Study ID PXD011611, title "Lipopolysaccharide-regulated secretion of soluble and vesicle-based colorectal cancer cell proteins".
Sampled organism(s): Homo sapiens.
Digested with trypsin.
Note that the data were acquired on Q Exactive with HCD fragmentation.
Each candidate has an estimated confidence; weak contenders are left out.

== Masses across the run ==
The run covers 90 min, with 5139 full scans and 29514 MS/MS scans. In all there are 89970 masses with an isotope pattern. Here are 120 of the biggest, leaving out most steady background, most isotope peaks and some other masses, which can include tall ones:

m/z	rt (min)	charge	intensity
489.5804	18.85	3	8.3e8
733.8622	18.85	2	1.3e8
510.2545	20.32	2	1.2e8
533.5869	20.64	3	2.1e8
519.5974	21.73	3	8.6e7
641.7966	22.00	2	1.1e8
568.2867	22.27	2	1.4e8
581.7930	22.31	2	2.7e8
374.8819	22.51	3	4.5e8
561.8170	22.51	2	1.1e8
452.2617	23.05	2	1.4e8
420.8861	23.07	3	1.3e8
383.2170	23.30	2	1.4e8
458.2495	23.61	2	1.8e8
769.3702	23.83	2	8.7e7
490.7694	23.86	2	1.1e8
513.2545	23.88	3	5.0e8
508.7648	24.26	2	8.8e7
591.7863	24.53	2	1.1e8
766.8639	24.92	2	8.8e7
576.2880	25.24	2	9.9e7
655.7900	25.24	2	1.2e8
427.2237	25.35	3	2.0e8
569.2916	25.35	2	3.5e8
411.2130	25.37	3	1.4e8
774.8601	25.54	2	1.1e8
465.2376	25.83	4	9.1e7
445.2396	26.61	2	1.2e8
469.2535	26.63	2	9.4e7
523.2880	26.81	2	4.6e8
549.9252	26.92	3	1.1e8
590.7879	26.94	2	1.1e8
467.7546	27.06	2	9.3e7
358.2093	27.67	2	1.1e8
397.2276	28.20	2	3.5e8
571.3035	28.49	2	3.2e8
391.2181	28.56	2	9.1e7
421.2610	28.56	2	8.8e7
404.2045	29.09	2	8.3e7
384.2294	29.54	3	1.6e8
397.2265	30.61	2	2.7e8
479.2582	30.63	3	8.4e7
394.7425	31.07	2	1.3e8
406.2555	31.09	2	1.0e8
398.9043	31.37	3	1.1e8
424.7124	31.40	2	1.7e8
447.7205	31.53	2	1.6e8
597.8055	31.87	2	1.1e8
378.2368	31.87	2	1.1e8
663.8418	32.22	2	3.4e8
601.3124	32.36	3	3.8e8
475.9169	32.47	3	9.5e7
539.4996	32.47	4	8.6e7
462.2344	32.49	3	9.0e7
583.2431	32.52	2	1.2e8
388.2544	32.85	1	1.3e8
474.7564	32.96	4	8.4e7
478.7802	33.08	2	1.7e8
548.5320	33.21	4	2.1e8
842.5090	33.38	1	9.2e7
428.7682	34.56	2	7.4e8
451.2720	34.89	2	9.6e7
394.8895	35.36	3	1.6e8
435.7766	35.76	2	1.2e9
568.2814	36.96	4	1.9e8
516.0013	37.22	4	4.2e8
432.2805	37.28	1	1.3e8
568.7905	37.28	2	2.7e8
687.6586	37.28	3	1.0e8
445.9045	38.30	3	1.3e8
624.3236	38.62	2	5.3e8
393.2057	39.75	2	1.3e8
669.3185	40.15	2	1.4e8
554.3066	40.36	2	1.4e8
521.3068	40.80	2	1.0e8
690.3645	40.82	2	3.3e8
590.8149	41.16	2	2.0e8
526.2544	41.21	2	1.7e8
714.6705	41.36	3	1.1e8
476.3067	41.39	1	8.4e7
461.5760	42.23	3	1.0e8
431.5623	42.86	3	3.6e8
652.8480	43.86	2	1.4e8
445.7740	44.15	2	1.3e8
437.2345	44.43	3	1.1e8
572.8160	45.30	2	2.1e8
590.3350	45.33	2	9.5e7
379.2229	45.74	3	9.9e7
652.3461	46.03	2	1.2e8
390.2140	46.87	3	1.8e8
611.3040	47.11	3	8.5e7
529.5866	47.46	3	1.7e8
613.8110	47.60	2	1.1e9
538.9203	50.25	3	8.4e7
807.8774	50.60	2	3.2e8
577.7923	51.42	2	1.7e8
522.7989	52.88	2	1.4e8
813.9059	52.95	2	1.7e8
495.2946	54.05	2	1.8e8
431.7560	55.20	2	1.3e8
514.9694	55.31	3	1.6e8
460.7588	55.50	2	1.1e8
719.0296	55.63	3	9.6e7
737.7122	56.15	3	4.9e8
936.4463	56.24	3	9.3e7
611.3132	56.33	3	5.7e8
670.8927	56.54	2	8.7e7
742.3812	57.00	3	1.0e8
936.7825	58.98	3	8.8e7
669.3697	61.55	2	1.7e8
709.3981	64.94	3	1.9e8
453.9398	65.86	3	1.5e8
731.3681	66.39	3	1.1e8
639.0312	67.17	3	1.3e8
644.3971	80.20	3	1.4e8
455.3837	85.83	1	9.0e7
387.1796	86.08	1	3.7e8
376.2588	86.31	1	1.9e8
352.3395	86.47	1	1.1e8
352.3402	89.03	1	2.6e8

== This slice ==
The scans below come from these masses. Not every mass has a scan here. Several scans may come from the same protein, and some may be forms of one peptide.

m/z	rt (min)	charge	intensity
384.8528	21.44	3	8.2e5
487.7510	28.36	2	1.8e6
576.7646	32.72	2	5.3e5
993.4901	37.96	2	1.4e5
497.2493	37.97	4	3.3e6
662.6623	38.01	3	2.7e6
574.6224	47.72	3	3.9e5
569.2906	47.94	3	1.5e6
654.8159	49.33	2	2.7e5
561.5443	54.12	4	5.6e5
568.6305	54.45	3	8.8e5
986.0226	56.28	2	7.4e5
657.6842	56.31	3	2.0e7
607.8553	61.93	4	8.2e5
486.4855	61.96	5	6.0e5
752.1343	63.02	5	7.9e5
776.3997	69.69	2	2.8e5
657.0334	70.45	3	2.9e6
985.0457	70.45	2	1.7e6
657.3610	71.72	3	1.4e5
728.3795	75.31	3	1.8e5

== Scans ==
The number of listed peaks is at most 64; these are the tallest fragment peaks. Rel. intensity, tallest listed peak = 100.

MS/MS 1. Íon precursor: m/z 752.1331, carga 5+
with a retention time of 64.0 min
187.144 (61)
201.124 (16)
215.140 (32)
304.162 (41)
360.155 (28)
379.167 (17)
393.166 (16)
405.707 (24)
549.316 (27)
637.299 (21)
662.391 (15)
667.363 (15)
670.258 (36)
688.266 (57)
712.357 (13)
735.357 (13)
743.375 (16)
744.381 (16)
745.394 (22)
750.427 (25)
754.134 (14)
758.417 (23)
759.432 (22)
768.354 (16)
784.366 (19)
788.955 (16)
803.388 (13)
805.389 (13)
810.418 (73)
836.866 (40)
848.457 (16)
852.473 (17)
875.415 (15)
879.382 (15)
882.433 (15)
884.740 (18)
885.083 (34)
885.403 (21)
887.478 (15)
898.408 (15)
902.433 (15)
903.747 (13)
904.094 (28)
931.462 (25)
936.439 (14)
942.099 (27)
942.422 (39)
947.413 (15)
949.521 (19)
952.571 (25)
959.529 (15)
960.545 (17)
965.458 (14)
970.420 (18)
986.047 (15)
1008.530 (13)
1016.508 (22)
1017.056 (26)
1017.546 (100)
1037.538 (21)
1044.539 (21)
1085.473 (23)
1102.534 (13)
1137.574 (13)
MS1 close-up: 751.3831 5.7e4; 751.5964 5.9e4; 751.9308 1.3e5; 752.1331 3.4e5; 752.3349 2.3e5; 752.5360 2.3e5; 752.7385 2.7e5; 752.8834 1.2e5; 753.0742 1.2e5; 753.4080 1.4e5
Best match: GAHGDSYPFDGPGNTLAHAFAPGTGLGGDAHFDEDER with an M+1 precursor
ID confidence: 0.45
Could also be: GAHGDSYPFDGPGN[Deamidated]TLAHAFAPGTGLGGDAHFDEDER, 0.15
Source protein: Matrilysin (MMP7, P09237), if the peptide is right
Labelled peaks, taking the likeliest candidate: 688.266 is b7+; 304.162 is y2+; 836.866 is y16++; 670.258 is b7-H2O+; 942.099 is y28+++; 1085.473 is y21++; 884.740 is y26+++; 393.166 is b8++; 903.747 is y27+++

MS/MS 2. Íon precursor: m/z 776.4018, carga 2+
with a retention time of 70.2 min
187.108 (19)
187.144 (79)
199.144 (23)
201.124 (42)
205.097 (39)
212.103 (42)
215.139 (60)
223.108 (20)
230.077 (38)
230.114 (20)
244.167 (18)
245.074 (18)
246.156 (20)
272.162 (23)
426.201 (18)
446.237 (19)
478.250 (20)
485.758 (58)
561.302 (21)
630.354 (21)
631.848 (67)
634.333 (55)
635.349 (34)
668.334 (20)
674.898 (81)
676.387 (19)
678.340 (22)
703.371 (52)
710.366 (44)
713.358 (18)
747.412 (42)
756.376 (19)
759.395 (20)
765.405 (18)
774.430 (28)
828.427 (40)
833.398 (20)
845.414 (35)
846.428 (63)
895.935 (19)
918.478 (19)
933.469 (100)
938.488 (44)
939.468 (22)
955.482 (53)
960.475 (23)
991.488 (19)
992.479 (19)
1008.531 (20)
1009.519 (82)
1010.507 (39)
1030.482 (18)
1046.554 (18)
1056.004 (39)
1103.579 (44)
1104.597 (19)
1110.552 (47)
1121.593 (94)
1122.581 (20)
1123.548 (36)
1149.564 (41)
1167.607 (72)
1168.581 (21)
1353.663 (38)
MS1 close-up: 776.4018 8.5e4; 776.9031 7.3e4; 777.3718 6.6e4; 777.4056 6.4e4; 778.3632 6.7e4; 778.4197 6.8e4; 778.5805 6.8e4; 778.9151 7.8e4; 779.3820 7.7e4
Best match: VVWGTADIM[Oxidation]IGFAR
ID confidence: 0.90
Source protein: Matrilysin (MMP7, P09237)
Labelled peaks: 1009.519 is y9+; 1110.552 is y10+; 710.366 is y6+; 1103.579 is y11-CH4SO+; 1149.564 is y11-H2O+; 1353.663 is y12+; 199.144 is b2+; 246.156 is y2+; 668.334 is y12-H2O++; 992.479 is y9-NH3+

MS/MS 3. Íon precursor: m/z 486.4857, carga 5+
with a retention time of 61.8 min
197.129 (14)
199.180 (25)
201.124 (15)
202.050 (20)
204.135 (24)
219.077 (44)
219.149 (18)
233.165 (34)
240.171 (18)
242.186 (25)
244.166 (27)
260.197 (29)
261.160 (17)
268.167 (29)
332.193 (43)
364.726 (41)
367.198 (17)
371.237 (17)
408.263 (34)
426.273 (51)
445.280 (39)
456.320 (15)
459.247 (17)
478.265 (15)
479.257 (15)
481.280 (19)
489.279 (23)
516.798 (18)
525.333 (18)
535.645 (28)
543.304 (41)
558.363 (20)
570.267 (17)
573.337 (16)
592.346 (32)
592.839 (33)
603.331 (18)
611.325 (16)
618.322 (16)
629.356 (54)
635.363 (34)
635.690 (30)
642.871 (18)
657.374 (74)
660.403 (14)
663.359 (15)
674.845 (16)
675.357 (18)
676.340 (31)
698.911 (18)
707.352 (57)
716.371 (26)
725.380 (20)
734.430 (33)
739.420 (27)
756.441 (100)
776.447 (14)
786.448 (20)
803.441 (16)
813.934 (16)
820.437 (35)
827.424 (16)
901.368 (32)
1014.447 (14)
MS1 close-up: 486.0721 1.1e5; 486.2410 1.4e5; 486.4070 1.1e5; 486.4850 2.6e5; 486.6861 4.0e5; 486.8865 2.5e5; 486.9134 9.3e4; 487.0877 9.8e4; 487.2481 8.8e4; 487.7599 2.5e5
Best match: KLPSVEGLHAIVVSDRDGVPVIK
ID confidence: 0.99
Source protein: Ragulator complex protein LAMTOR3 (LAMTOR3, Q9UHA4)
Labelled peaks: 426.273 is b4+; 543.304 is y10++; 635.363 is y18+++; 408.263 is b4-H2O+; 734.430 is y14++; 592.839 is y11++; 592.346 is y17+++; 260.197 is y2+; 535.645 is y15+++; 242.186 is b2+; 481.280 is b9++; 525.333 is b5+; 516.798 is b10++; 698.911 is y13++; 573.337 is b11++; 456.320 is y4+

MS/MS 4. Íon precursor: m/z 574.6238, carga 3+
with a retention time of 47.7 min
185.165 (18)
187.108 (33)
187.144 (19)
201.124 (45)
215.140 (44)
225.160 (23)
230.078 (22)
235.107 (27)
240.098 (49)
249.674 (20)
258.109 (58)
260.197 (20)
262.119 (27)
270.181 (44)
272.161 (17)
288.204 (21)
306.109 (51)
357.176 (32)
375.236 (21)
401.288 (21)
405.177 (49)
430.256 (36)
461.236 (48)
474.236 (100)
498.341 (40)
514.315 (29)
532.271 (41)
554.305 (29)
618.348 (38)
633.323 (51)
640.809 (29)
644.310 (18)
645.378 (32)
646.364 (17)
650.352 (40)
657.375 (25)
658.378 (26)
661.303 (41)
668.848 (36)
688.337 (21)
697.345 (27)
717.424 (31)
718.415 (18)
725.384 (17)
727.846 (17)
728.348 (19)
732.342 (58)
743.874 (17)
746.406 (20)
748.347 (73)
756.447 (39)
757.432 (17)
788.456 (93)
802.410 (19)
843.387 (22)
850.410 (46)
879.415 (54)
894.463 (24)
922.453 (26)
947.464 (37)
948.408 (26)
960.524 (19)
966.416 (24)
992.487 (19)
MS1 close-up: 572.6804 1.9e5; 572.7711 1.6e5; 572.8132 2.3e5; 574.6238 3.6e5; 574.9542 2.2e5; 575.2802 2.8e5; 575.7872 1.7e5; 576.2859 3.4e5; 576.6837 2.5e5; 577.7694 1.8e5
Best match: GPIKFNVW[Dioxidation]DTAGQEK
ID confidence: 0.90
Source protein: GTP-binding nuclear protein Ran (RAN, P62826)
Labelled peaks: 748.347 is y7+; 633.323 is y6+; 461.236 is y4+; 532.271 is y5+; 756.447 is b7+; 948.408 is y8-H2O+; 657.375 is b6+; 966.416 is y8+; 728.348 is y12++ isotope; 727.846 is y12++

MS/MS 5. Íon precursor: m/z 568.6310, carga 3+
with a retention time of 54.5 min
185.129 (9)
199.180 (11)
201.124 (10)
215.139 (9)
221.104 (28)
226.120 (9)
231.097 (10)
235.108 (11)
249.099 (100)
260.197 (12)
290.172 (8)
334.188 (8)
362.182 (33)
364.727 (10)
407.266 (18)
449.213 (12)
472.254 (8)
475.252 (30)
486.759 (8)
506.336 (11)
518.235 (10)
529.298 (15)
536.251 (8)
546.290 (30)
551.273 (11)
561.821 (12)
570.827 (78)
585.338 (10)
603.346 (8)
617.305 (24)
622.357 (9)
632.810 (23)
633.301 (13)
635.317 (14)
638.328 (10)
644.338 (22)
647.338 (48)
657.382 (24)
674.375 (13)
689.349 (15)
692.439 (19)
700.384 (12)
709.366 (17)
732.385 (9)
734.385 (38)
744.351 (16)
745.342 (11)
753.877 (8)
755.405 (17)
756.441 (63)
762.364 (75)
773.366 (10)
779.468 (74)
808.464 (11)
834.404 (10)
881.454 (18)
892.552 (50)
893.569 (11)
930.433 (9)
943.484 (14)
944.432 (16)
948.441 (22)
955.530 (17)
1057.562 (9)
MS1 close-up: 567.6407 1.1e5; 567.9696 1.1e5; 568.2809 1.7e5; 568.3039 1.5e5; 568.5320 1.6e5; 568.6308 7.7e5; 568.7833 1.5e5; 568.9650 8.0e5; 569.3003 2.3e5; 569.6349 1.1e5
Relative to scan 4, this peptide measures about 17.98 Da lighter. Shared peaks include scan 4's b6+ and b7+. Shifted by that mass: that scan's y8+ to 948.441.
Best match: GPIKFNVWDTAGQE[Methyl]K
ID confidence: 0.90
Source protein: GTP-binding nuclear protein Ran (RAN, P62826)
Labelled peaks: 762.364 is y7+; 756.441 is b7+; 647.338 is y6+; 475.252 is y4+; 546.290 is y5+; 657.382 is b6+; 948.441 is y8+; 744.351 is y7-H2O+; 635.317 is b12-NH3++; 745.342 is y7-NH3+; 1057.562 is b9+; 930.433 is y8-H2O+; 290.172 is y2+

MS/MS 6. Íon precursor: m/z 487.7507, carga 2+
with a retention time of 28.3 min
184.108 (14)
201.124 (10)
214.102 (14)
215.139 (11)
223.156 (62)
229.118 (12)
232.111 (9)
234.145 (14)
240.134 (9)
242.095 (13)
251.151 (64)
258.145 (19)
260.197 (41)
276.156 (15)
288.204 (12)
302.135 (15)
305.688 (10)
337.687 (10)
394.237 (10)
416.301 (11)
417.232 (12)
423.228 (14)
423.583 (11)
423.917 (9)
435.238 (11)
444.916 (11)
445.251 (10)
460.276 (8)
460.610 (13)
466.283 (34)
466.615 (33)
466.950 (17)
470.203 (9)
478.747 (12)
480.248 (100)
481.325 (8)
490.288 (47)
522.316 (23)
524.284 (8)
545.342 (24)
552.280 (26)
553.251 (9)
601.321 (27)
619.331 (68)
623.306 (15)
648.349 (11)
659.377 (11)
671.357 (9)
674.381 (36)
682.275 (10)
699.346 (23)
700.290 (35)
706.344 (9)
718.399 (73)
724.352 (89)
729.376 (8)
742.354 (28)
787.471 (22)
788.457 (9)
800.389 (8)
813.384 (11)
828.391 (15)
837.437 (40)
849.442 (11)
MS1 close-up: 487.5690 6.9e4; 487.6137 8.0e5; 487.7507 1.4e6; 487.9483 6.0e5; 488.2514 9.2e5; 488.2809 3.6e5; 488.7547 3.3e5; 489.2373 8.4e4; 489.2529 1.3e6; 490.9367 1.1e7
Best match: HLTGE[Methyl]FEK
ID confidence: 0.90
Source protein: GTP-binding nuclear protein Ran (RAN, P62826)
Labelled peaks: 724.352 is y6+; 251.151 is b2+; 223.156 is a2+; 837.437 is y7+; 552.280 is b5+; 699.346 is b6+; 258.145 is y2-H2O+; 276.156 is y2+; 828.391 is b7+; 623.306 is y5+; 302.135 is int TGE[Methyl]; 423.228 is y3+; 478.747 is parent-H2O++; 671.357 is a6+; 706.344 is y6-H2O+; 524.284 is a5+

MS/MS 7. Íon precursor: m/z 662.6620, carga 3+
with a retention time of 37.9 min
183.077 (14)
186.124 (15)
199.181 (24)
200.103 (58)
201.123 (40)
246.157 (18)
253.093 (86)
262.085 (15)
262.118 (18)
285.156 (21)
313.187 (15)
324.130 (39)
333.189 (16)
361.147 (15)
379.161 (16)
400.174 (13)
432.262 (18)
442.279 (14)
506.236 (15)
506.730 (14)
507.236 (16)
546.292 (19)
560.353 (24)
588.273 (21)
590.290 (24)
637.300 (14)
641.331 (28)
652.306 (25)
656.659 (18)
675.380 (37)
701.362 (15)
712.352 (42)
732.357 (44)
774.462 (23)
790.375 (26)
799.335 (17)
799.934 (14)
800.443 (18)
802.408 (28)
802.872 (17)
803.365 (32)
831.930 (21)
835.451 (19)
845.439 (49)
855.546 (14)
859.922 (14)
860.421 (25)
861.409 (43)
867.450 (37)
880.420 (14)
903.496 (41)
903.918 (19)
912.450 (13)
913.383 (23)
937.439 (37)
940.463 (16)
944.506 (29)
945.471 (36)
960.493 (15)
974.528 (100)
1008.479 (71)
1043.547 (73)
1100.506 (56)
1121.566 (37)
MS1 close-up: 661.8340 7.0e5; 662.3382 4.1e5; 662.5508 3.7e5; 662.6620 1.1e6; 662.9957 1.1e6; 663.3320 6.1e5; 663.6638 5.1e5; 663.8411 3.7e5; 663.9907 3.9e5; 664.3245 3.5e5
Best match: DHASIQM[Oxidation]NVAEVDKVTGR
ID confidence: 0.99
Source protein: Small ribosomal subunit protein eS21 (RPS21, P63220)
Labelled peaks: 974.528 is y9+; 253.093 is b2+; 903.496 is y8+; 324.130 is b3+; 867.450 is y16++; 675.380 is y6+; 641.331 is parent-CH4SO+++; 652.306 is b6+; 560.353 is y5+; 913.383 is b8+; 831.930 is y15++; 285.156 is int NVA; 835.451 is y16-CH4SO++; 800.443 is y15-CH4SO++ isotope; 656.659 is parent-H2O+++; 432.262 is y4+; 799.335 is b7+; 333.189 is y3+; 507.236 is b9++ isotope; 506.236 is b5-H2O+; 506.730 is b9++; 799.934 is y15-CH4SO++; 400.174 is b7++

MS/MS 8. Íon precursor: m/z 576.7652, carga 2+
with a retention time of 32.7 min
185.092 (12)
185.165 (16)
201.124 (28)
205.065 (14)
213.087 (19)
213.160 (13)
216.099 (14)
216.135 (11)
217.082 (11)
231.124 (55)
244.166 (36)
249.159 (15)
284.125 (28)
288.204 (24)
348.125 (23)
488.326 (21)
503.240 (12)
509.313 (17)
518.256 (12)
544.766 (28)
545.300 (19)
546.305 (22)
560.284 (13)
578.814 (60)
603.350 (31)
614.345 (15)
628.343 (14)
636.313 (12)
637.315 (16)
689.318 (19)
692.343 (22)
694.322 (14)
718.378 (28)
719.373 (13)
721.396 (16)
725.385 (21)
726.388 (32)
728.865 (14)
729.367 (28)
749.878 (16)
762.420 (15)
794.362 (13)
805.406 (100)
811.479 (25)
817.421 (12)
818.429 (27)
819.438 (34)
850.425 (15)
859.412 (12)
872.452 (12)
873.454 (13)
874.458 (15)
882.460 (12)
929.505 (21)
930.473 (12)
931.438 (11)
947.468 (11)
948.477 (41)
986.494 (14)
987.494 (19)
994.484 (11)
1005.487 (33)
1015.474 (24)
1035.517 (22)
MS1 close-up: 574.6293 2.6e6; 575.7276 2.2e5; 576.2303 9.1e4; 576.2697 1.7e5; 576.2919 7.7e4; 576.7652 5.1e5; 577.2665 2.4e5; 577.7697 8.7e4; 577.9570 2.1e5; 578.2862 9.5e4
Best match: M[Oxidation]GE[Methyl]SDDSILR
ID confidence: 0.90
Source protein: Small ribosomal subunit protein eS21 (RPS21, P63220)
Labelled peaks: 805.406 is y7+; 948.477 is y8+; 1005.487 is y9+; 603.350 is y5+; 718.378 is y6+; 284.125 is b3-CH4SO+; 544.766 is parent-CH4SO++; 288.204 is y2+; 348.125 is b3+; 488.326 is y4+; 205.065 is b2+; 503.240 is y9++; 931.438 is y8-NH3+

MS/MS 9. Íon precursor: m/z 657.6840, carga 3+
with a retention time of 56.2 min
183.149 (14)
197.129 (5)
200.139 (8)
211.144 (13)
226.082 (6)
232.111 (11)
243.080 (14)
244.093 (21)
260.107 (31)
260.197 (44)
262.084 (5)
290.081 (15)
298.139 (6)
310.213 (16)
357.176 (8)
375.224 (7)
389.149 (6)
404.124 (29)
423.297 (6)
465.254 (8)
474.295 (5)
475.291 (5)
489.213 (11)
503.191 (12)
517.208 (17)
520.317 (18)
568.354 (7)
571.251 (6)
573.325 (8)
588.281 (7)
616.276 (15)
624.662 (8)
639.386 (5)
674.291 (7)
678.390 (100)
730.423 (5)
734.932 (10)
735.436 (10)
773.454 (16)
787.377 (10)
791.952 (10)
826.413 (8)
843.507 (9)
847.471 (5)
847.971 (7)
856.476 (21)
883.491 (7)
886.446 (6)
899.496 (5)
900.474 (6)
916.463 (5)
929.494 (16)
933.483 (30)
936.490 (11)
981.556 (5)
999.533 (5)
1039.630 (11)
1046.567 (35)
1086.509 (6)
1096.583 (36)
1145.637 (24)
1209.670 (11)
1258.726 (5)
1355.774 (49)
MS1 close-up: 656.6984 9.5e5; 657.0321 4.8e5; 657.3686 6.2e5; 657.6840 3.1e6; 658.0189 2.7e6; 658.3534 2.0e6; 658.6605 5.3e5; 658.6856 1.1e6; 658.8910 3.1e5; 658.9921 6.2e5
Best match: VC[Carbamidomethyl]ENIPIVLC[Carbamidomethyl]GNKVDIK
ID confidence: 0.99
Source protein: GTP-binding nuclear protein Ran (RAN, P62826)
Labelled peaks: 678.390 is y12++; 1355.774 is y12+; 260.197 is y2+; 1046.567 is y9+; 260.107 is b2+; 933.483 is y8+; 404.124 is int C[Carbamidomethyl]EN; 1145.637 is y10+; 244.093 is int EN; 856.476 is y15++; 517.208 is int C[Carbamidomethyl]ENI; 773.454 is y7+; 310.213 is int PIV; 616.276 is b5+; 290.081 is int C[Carbamidomethyl]E; 183.149 is int IP-CO; 211.144 is int IP; 503.191 is b4+; 232.111 is a2+; 936.490 is y16++; 791.952 is y14++; 735.436 is y13++ isotope; 734.932 is y13++; 573.325 is y10++; 357.176 is int ENI; 624.662 is y16+++; 826.413 is b7+; 588.281 is a5+; 375.224 is y3+; 847.971 is y15-H2O++ isotope; 389.149 is b3+; 226.082 is int EN-H2O; 423.297 is int IPIV; 916.463 is y8-NH3+; 1258.726 is y11+; 262.084 is int C[Carbamidomethyl]E-CO; 847.471 is y15-H2O++; 474.295 is y4+

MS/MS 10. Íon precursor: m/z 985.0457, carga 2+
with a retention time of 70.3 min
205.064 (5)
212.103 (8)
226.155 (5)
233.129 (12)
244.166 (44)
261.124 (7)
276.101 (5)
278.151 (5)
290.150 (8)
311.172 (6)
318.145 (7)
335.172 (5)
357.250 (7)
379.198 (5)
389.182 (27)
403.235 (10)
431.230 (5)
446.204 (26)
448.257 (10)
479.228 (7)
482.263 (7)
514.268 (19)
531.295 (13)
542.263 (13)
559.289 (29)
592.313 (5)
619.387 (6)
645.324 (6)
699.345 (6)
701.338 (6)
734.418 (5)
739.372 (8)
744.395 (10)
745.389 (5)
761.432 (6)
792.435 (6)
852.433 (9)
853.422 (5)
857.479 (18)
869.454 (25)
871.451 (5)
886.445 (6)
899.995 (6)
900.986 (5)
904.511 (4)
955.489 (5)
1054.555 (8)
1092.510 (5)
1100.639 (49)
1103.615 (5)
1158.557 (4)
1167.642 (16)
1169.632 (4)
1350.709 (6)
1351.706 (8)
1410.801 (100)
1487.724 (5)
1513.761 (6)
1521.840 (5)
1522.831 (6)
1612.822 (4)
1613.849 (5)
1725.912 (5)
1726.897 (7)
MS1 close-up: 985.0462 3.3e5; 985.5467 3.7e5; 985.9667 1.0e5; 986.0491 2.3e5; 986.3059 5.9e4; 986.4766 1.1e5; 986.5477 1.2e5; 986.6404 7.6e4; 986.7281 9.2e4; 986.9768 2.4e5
Best match: IGPYQPNVPVGIDYVIPK
ID confidence: 0.99
Source protein: Matrin-3 (MATR3, P43243)
Labelled peaks: 1410.801 is y13+; 1100.639 is y10+; 244.166 is y2+; 559.289 is b5+; 389.182 is int PYQ; 446.204 is int GPYQ; 869.454 is b8+; 542.263 is b5-NH3+; 531.295 is a5+; 233.129 is int PY-CO; 403.235 is a4+; 852.433 is b8-NH3+; 1351.706 is b13+ isotope; 212.103 is int PN; 261.124 is int PY; 482.263 is int PVGID; 318.145 is int GPY; 357.250 is y3+; 899.995 is y16++; 619.387 is y5+; 1522.831 is y14-NH3+ isotope; 699.345 is int PYQPNV; 1350.709 is b13+; 311.172 is int PNV; 645.324 is int PVGIDY; 1513.761 is b14+; 226.155 is y2-H2O+; 1521.840 is y14-NH3+; 431.230 is b4+; 1725.912 is b16+; 904.511 is y8+

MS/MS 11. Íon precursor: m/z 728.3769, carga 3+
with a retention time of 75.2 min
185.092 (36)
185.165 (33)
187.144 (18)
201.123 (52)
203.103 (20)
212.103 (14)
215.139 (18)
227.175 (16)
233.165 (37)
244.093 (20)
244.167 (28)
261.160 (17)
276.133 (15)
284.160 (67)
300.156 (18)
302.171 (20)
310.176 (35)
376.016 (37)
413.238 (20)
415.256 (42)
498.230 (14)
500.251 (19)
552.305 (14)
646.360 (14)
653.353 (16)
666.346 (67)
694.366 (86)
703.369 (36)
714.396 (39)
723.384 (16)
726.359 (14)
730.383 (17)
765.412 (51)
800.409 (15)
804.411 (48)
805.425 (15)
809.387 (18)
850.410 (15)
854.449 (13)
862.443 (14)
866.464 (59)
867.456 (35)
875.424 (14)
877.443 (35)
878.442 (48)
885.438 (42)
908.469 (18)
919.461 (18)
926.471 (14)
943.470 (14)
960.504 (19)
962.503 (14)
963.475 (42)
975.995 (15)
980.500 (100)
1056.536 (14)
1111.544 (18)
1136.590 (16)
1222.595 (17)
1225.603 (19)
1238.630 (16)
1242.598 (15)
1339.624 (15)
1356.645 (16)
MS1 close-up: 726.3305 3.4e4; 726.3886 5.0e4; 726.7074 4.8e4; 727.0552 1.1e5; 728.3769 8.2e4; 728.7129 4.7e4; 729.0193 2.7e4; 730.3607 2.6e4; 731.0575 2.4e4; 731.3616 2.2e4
Best match: TTVLLADINDFNTVNEIYK
ID confidence: 0.99
Source protein: 2-iminobutanoate/2-iminopropanoate deaminase (RIDA, P52758)
Labelled peaks: 980.500 is y8+; 666.346 is y5+; 284.160 is b3-H2O+; 866.464 is y7+; 765.412 is y6+; 415.256 is b4+; 963.475 is y8-NH3+; 714.396 is b7+; 185.092 is b2-H2O+; 310.176 is y2+; 302.171 is b3+; 413.238 is int LLAD; 203.103 is b2+; 300.156 is int LAD; 1356.645 is y11+; 1339.624 is y11-NH3+; 1242.598 is y10+; 552.305 is y4+; 726.359 is y12-H2O++; 962.503 is y8-H2O+

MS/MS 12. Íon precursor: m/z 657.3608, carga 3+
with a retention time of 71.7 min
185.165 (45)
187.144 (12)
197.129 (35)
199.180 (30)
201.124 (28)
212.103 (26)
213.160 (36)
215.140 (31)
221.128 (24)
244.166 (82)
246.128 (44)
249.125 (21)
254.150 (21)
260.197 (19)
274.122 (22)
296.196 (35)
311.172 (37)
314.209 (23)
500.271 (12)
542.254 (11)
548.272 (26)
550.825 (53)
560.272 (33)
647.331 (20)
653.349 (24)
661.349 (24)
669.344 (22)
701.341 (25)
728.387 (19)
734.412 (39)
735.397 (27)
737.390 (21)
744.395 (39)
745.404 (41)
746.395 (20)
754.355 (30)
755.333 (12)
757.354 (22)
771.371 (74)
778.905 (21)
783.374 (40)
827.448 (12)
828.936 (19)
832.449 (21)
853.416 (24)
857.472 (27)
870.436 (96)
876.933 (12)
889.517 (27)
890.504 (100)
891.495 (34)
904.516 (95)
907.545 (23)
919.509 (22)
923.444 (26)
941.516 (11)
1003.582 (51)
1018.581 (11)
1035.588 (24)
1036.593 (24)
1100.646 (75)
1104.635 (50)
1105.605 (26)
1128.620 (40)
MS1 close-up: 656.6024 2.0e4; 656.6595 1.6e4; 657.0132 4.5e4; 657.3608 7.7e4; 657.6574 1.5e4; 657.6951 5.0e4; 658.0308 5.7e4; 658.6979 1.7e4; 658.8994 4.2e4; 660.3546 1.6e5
Compared with scan 10, the neutral mass is about 0.98 Da heavier. Shared peaks include scan 10's y2+, y8+ and y10+. Shifted by that mass: that scan's b5+ to 560.272, b8+ to 870.436.
Best match: IGPYQ[Deamidated]PNVPVGIDYVIPK
ID confidence: 0.80
Source protein: Matrin-3 (MATR3, P43243), if the peptide is right
Labelled peaks: 870.436 is b8+; 904.516 is y8+; 244.166 is y2+; 1100.646 is y10+; 771.371 is b7+; 550.825 is y10++; 1003.582 is y9+; 734.412 is y6+; 311.172 is int PNV; 296.196 is int VPV; 560.272 is b5+; 853.416 is b8-NH3+; 254.150 is int PVG

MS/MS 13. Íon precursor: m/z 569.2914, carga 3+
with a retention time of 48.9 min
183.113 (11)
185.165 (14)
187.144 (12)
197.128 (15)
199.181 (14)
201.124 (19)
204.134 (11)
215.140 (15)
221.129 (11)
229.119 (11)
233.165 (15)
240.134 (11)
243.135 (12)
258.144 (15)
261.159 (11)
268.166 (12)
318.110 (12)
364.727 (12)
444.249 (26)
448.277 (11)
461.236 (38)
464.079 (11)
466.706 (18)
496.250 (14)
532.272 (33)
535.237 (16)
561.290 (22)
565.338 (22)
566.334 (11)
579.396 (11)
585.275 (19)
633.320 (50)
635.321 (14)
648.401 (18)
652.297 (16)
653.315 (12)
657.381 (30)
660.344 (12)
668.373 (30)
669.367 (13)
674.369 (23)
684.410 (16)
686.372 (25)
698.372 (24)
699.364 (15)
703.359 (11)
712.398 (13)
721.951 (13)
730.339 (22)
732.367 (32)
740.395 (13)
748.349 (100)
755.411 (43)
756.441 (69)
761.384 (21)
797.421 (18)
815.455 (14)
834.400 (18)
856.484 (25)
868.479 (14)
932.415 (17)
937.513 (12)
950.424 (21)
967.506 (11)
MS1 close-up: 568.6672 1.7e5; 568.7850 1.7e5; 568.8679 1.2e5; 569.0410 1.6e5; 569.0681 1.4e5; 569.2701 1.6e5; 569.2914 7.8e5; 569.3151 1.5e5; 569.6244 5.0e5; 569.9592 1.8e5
Against scan 4, the neutral mass is about 16.00 Da lighter. The peaks in common include scan 4's b7+, y4+, y5+, y6+ and y7+. Shifted by that mass: scan 4's y8+ to 950.424.
Best match: GPIKFNVW[Oxidation]DTAGQEK
ID confidence: 0.90
Source protein: GTP-binding nuclear protein Ran (RAN, P62826)
Labelled peaks: 748.349 is y7+; 756.441 is b7+; 633.320 is y6+; 461.236 is y4+; 532.272 is y5+; 730.339 is y7-H2O+; 950.424 is y8+; 466.706 is y8-H2O++; 932.415 is y8-H2O+; 258.144 is y2-H2O+; 268.166 is b3+

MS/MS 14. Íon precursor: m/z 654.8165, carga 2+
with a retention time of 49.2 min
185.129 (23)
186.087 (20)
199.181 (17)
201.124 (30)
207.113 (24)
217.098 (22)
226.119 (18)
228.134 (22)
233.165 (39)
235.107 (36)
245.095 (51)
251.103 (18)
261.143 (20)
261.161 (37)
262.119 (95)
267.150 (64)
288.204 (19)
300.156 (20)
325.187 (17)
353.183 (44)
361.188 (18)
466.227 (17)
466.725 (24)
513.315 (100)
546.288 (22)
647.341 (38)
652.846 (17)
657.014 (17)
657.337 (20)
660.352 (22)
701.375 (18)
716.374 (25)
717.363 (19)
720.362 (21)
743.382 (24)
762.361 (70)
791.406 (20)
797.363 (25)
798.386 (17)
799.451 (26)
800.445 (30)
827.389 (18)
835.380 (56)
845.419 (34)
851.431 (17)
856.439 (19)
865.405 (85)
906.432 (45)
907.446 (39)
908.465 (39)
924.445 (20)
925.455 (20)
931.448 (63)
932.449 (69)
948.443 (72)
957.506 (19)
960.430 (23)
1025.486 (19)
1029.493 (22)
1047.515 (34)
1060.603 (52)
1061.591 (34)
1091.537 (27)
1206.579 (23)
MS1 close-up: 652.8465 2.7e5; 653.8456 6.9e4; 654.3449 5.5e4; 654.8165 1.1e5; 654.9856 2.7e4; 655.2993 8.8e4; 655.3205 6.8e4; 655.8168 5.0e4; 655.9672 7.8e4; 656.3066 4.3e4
Against scan 5, this peptide measures about 395.25 Da lighter. Recurring here: that scan's y5+, y6+, y7+ and y8+. Moved by the same mass: scan 5's b7+ to 361.188 (b3+ here).
Best match: FNVWDTAGQE[Methyl]K
ID confidence: 0.85
Source protein: GTP-binding nuclear protein Ran (RAN, P62826)
Labelled peaks: 262.119 is b2+; 948.443 is y8+; 762.361 is y7+; 245.095 is b2-NH3+; 647.341 is y6+; 1047.515 is y9+; 1029.493 is y9-H2O+; 546.288 is y5+; 361.188 is b3+

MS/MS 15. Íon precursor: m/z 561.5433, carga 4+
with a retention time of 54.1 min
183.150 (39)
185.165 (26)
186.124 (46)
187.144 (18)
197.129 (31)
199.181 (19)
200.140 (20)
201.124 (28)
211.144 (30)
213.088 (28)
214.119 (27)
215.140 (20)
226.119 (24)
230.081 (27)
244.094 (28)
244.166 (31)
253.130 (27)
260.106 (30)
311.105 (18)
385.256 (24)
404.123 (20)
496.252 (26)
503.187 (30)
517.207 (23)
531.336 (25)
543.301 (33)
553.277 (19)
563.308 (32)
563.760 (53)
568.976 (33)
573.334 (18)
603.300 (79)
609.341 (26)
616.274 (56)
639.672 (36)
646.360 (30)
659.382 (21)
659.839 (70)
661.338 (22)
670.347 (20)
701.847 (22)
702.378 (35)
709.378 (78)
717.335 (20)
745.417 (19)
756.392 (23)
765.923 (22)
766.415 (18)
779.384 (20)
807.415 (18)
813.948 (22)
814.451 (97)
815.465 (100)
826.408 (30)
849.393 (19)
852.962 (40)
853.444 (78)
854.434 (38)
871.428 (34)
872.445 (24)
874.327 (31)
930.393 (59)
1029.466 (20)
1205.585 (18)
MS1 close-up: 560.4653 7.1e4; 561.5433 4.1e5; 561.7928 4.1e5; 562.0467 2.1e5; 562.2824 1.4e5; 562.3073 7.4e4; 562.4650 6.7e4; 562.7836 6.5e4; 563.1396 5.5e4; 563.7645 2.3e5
Relative to scan 9, this peptide measures about 272.11 Da heavier. Recurring here: that scan's b2+, b4+, b5+ and b7+. Shifted by that mass, divided by the ion's charge: that scan's y8+ to 1205.585 (y10+ here), y10++ to 709.378 (y12++ here), y12++ to 814.451 (y14++ here).
Best match: VC[Carbamidomethyl]ENIPIVLC[Carbamidomethyl]GN[Deamidated]KVDIKDR
ID confidence: 0.95
Source protein: GTP-binding nuclear protein Ran (RAN, P62826)
Labelled peaks: 814.451 is y14++; 603.300 is y10++; 709.378 is y12++; 659.839 is y11++; 616.274 is b5+; 543.301 is y14+++; 826.408 is b7+; 260.106 is b2+; 503.187 is b4+; 646.360 is y5+; 517.207 is int C[Carbamidomethyl]ENI; 765.923 is y13++; 404.123 is int C[Carbamidomethyl]EN; 745.417 is y6+; 1205.585 is y10+

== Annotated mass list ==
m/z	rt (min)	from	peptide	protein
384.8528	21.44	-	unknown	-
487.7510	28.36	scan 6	HLTGE[Methyl]FEK	RAN
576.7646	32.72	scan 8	M[Oxidation]GE[Methyl]SDDSILR	RPS21
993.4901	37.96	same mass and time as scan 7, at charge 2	DHASIQM[Oxidation]NVAEVDKVTGR	RPS21
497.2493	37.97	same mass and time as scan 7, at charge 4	DHASIQM[Oxidation]NVAEVDKVTGR	RPS21
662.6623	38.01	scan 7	DHASIQM[Oxidation]NVAEVDKVTGR	RPS21
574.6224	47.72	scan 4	GPIKFNVW[Dioxidation]DTAGQEK	RAN
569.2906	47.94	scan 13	GPIKFNVW[Oxidation]DTAGQEK	RAN
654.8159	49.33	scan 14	FNVWDTAGQE[Methyl]K	RAN
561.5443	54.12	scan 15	VC[Carbamidomethyl]ENIPIVLC[Carbamidomethyl]GN[Deamidated]KVDIKDR	RAN
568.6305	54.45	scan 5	GPIKFNVWDTAGQE[Methyl]K	RAN
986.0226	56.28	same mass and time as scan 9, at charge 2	VC[Carbamidomethyl]ENIPIVLC[Carbamidomethyl]GNKVDIK	RAN
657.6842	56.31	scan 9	VC[Carbamidomethyl]ENIPIVLC[Carbamidomethyl]GNKVDIK	RAN
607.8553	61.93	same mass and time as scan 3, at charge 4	KLPSVEGLHAIVVSDRDGVPVIK	LAMTOR3
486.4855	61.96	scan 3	KLPSVEGLHAIVVSDRDGVPVIK	LAMTOR3
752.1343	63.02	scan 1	GAHGDSYPFDGPGNTLAHAFAPGTGLGGDAHFDEDER with an M+1 precursor (only a guess)	MMP7, if the peptide is right
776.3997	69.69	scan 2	VVWGTADIM[Oxidation]IGFAR	MMP7
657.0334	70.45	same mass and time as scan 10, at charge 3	IGPYQPNVPVGIDYVIPK	MATR3
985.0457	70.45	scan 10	IGPYQPNVPVGIDYVIPK	MATR3
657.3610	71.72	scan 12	IGPYQ[Deamidated]PNVPVGIDYVIPK (uncertain)	MATR3, if the peptide is right
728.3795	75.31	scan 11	TTVLLADINDFNTVNEIYK	RIDA

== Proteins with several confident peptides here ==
- Scans 4, 5, 6, 9, 13, 14 and 15: 5 peptides of GTP-binding nuclear protein Ran (RAN, P62826). These scans cover residues 30-37, 57-71 and 111-129 of its 216 residues.
- Scans 7 and 8: 2 peptides of Small ribosomal subunit protein eS21 (RPS21, P63220). These scans cover residues 28-45 and 62-71 of its 83 residues.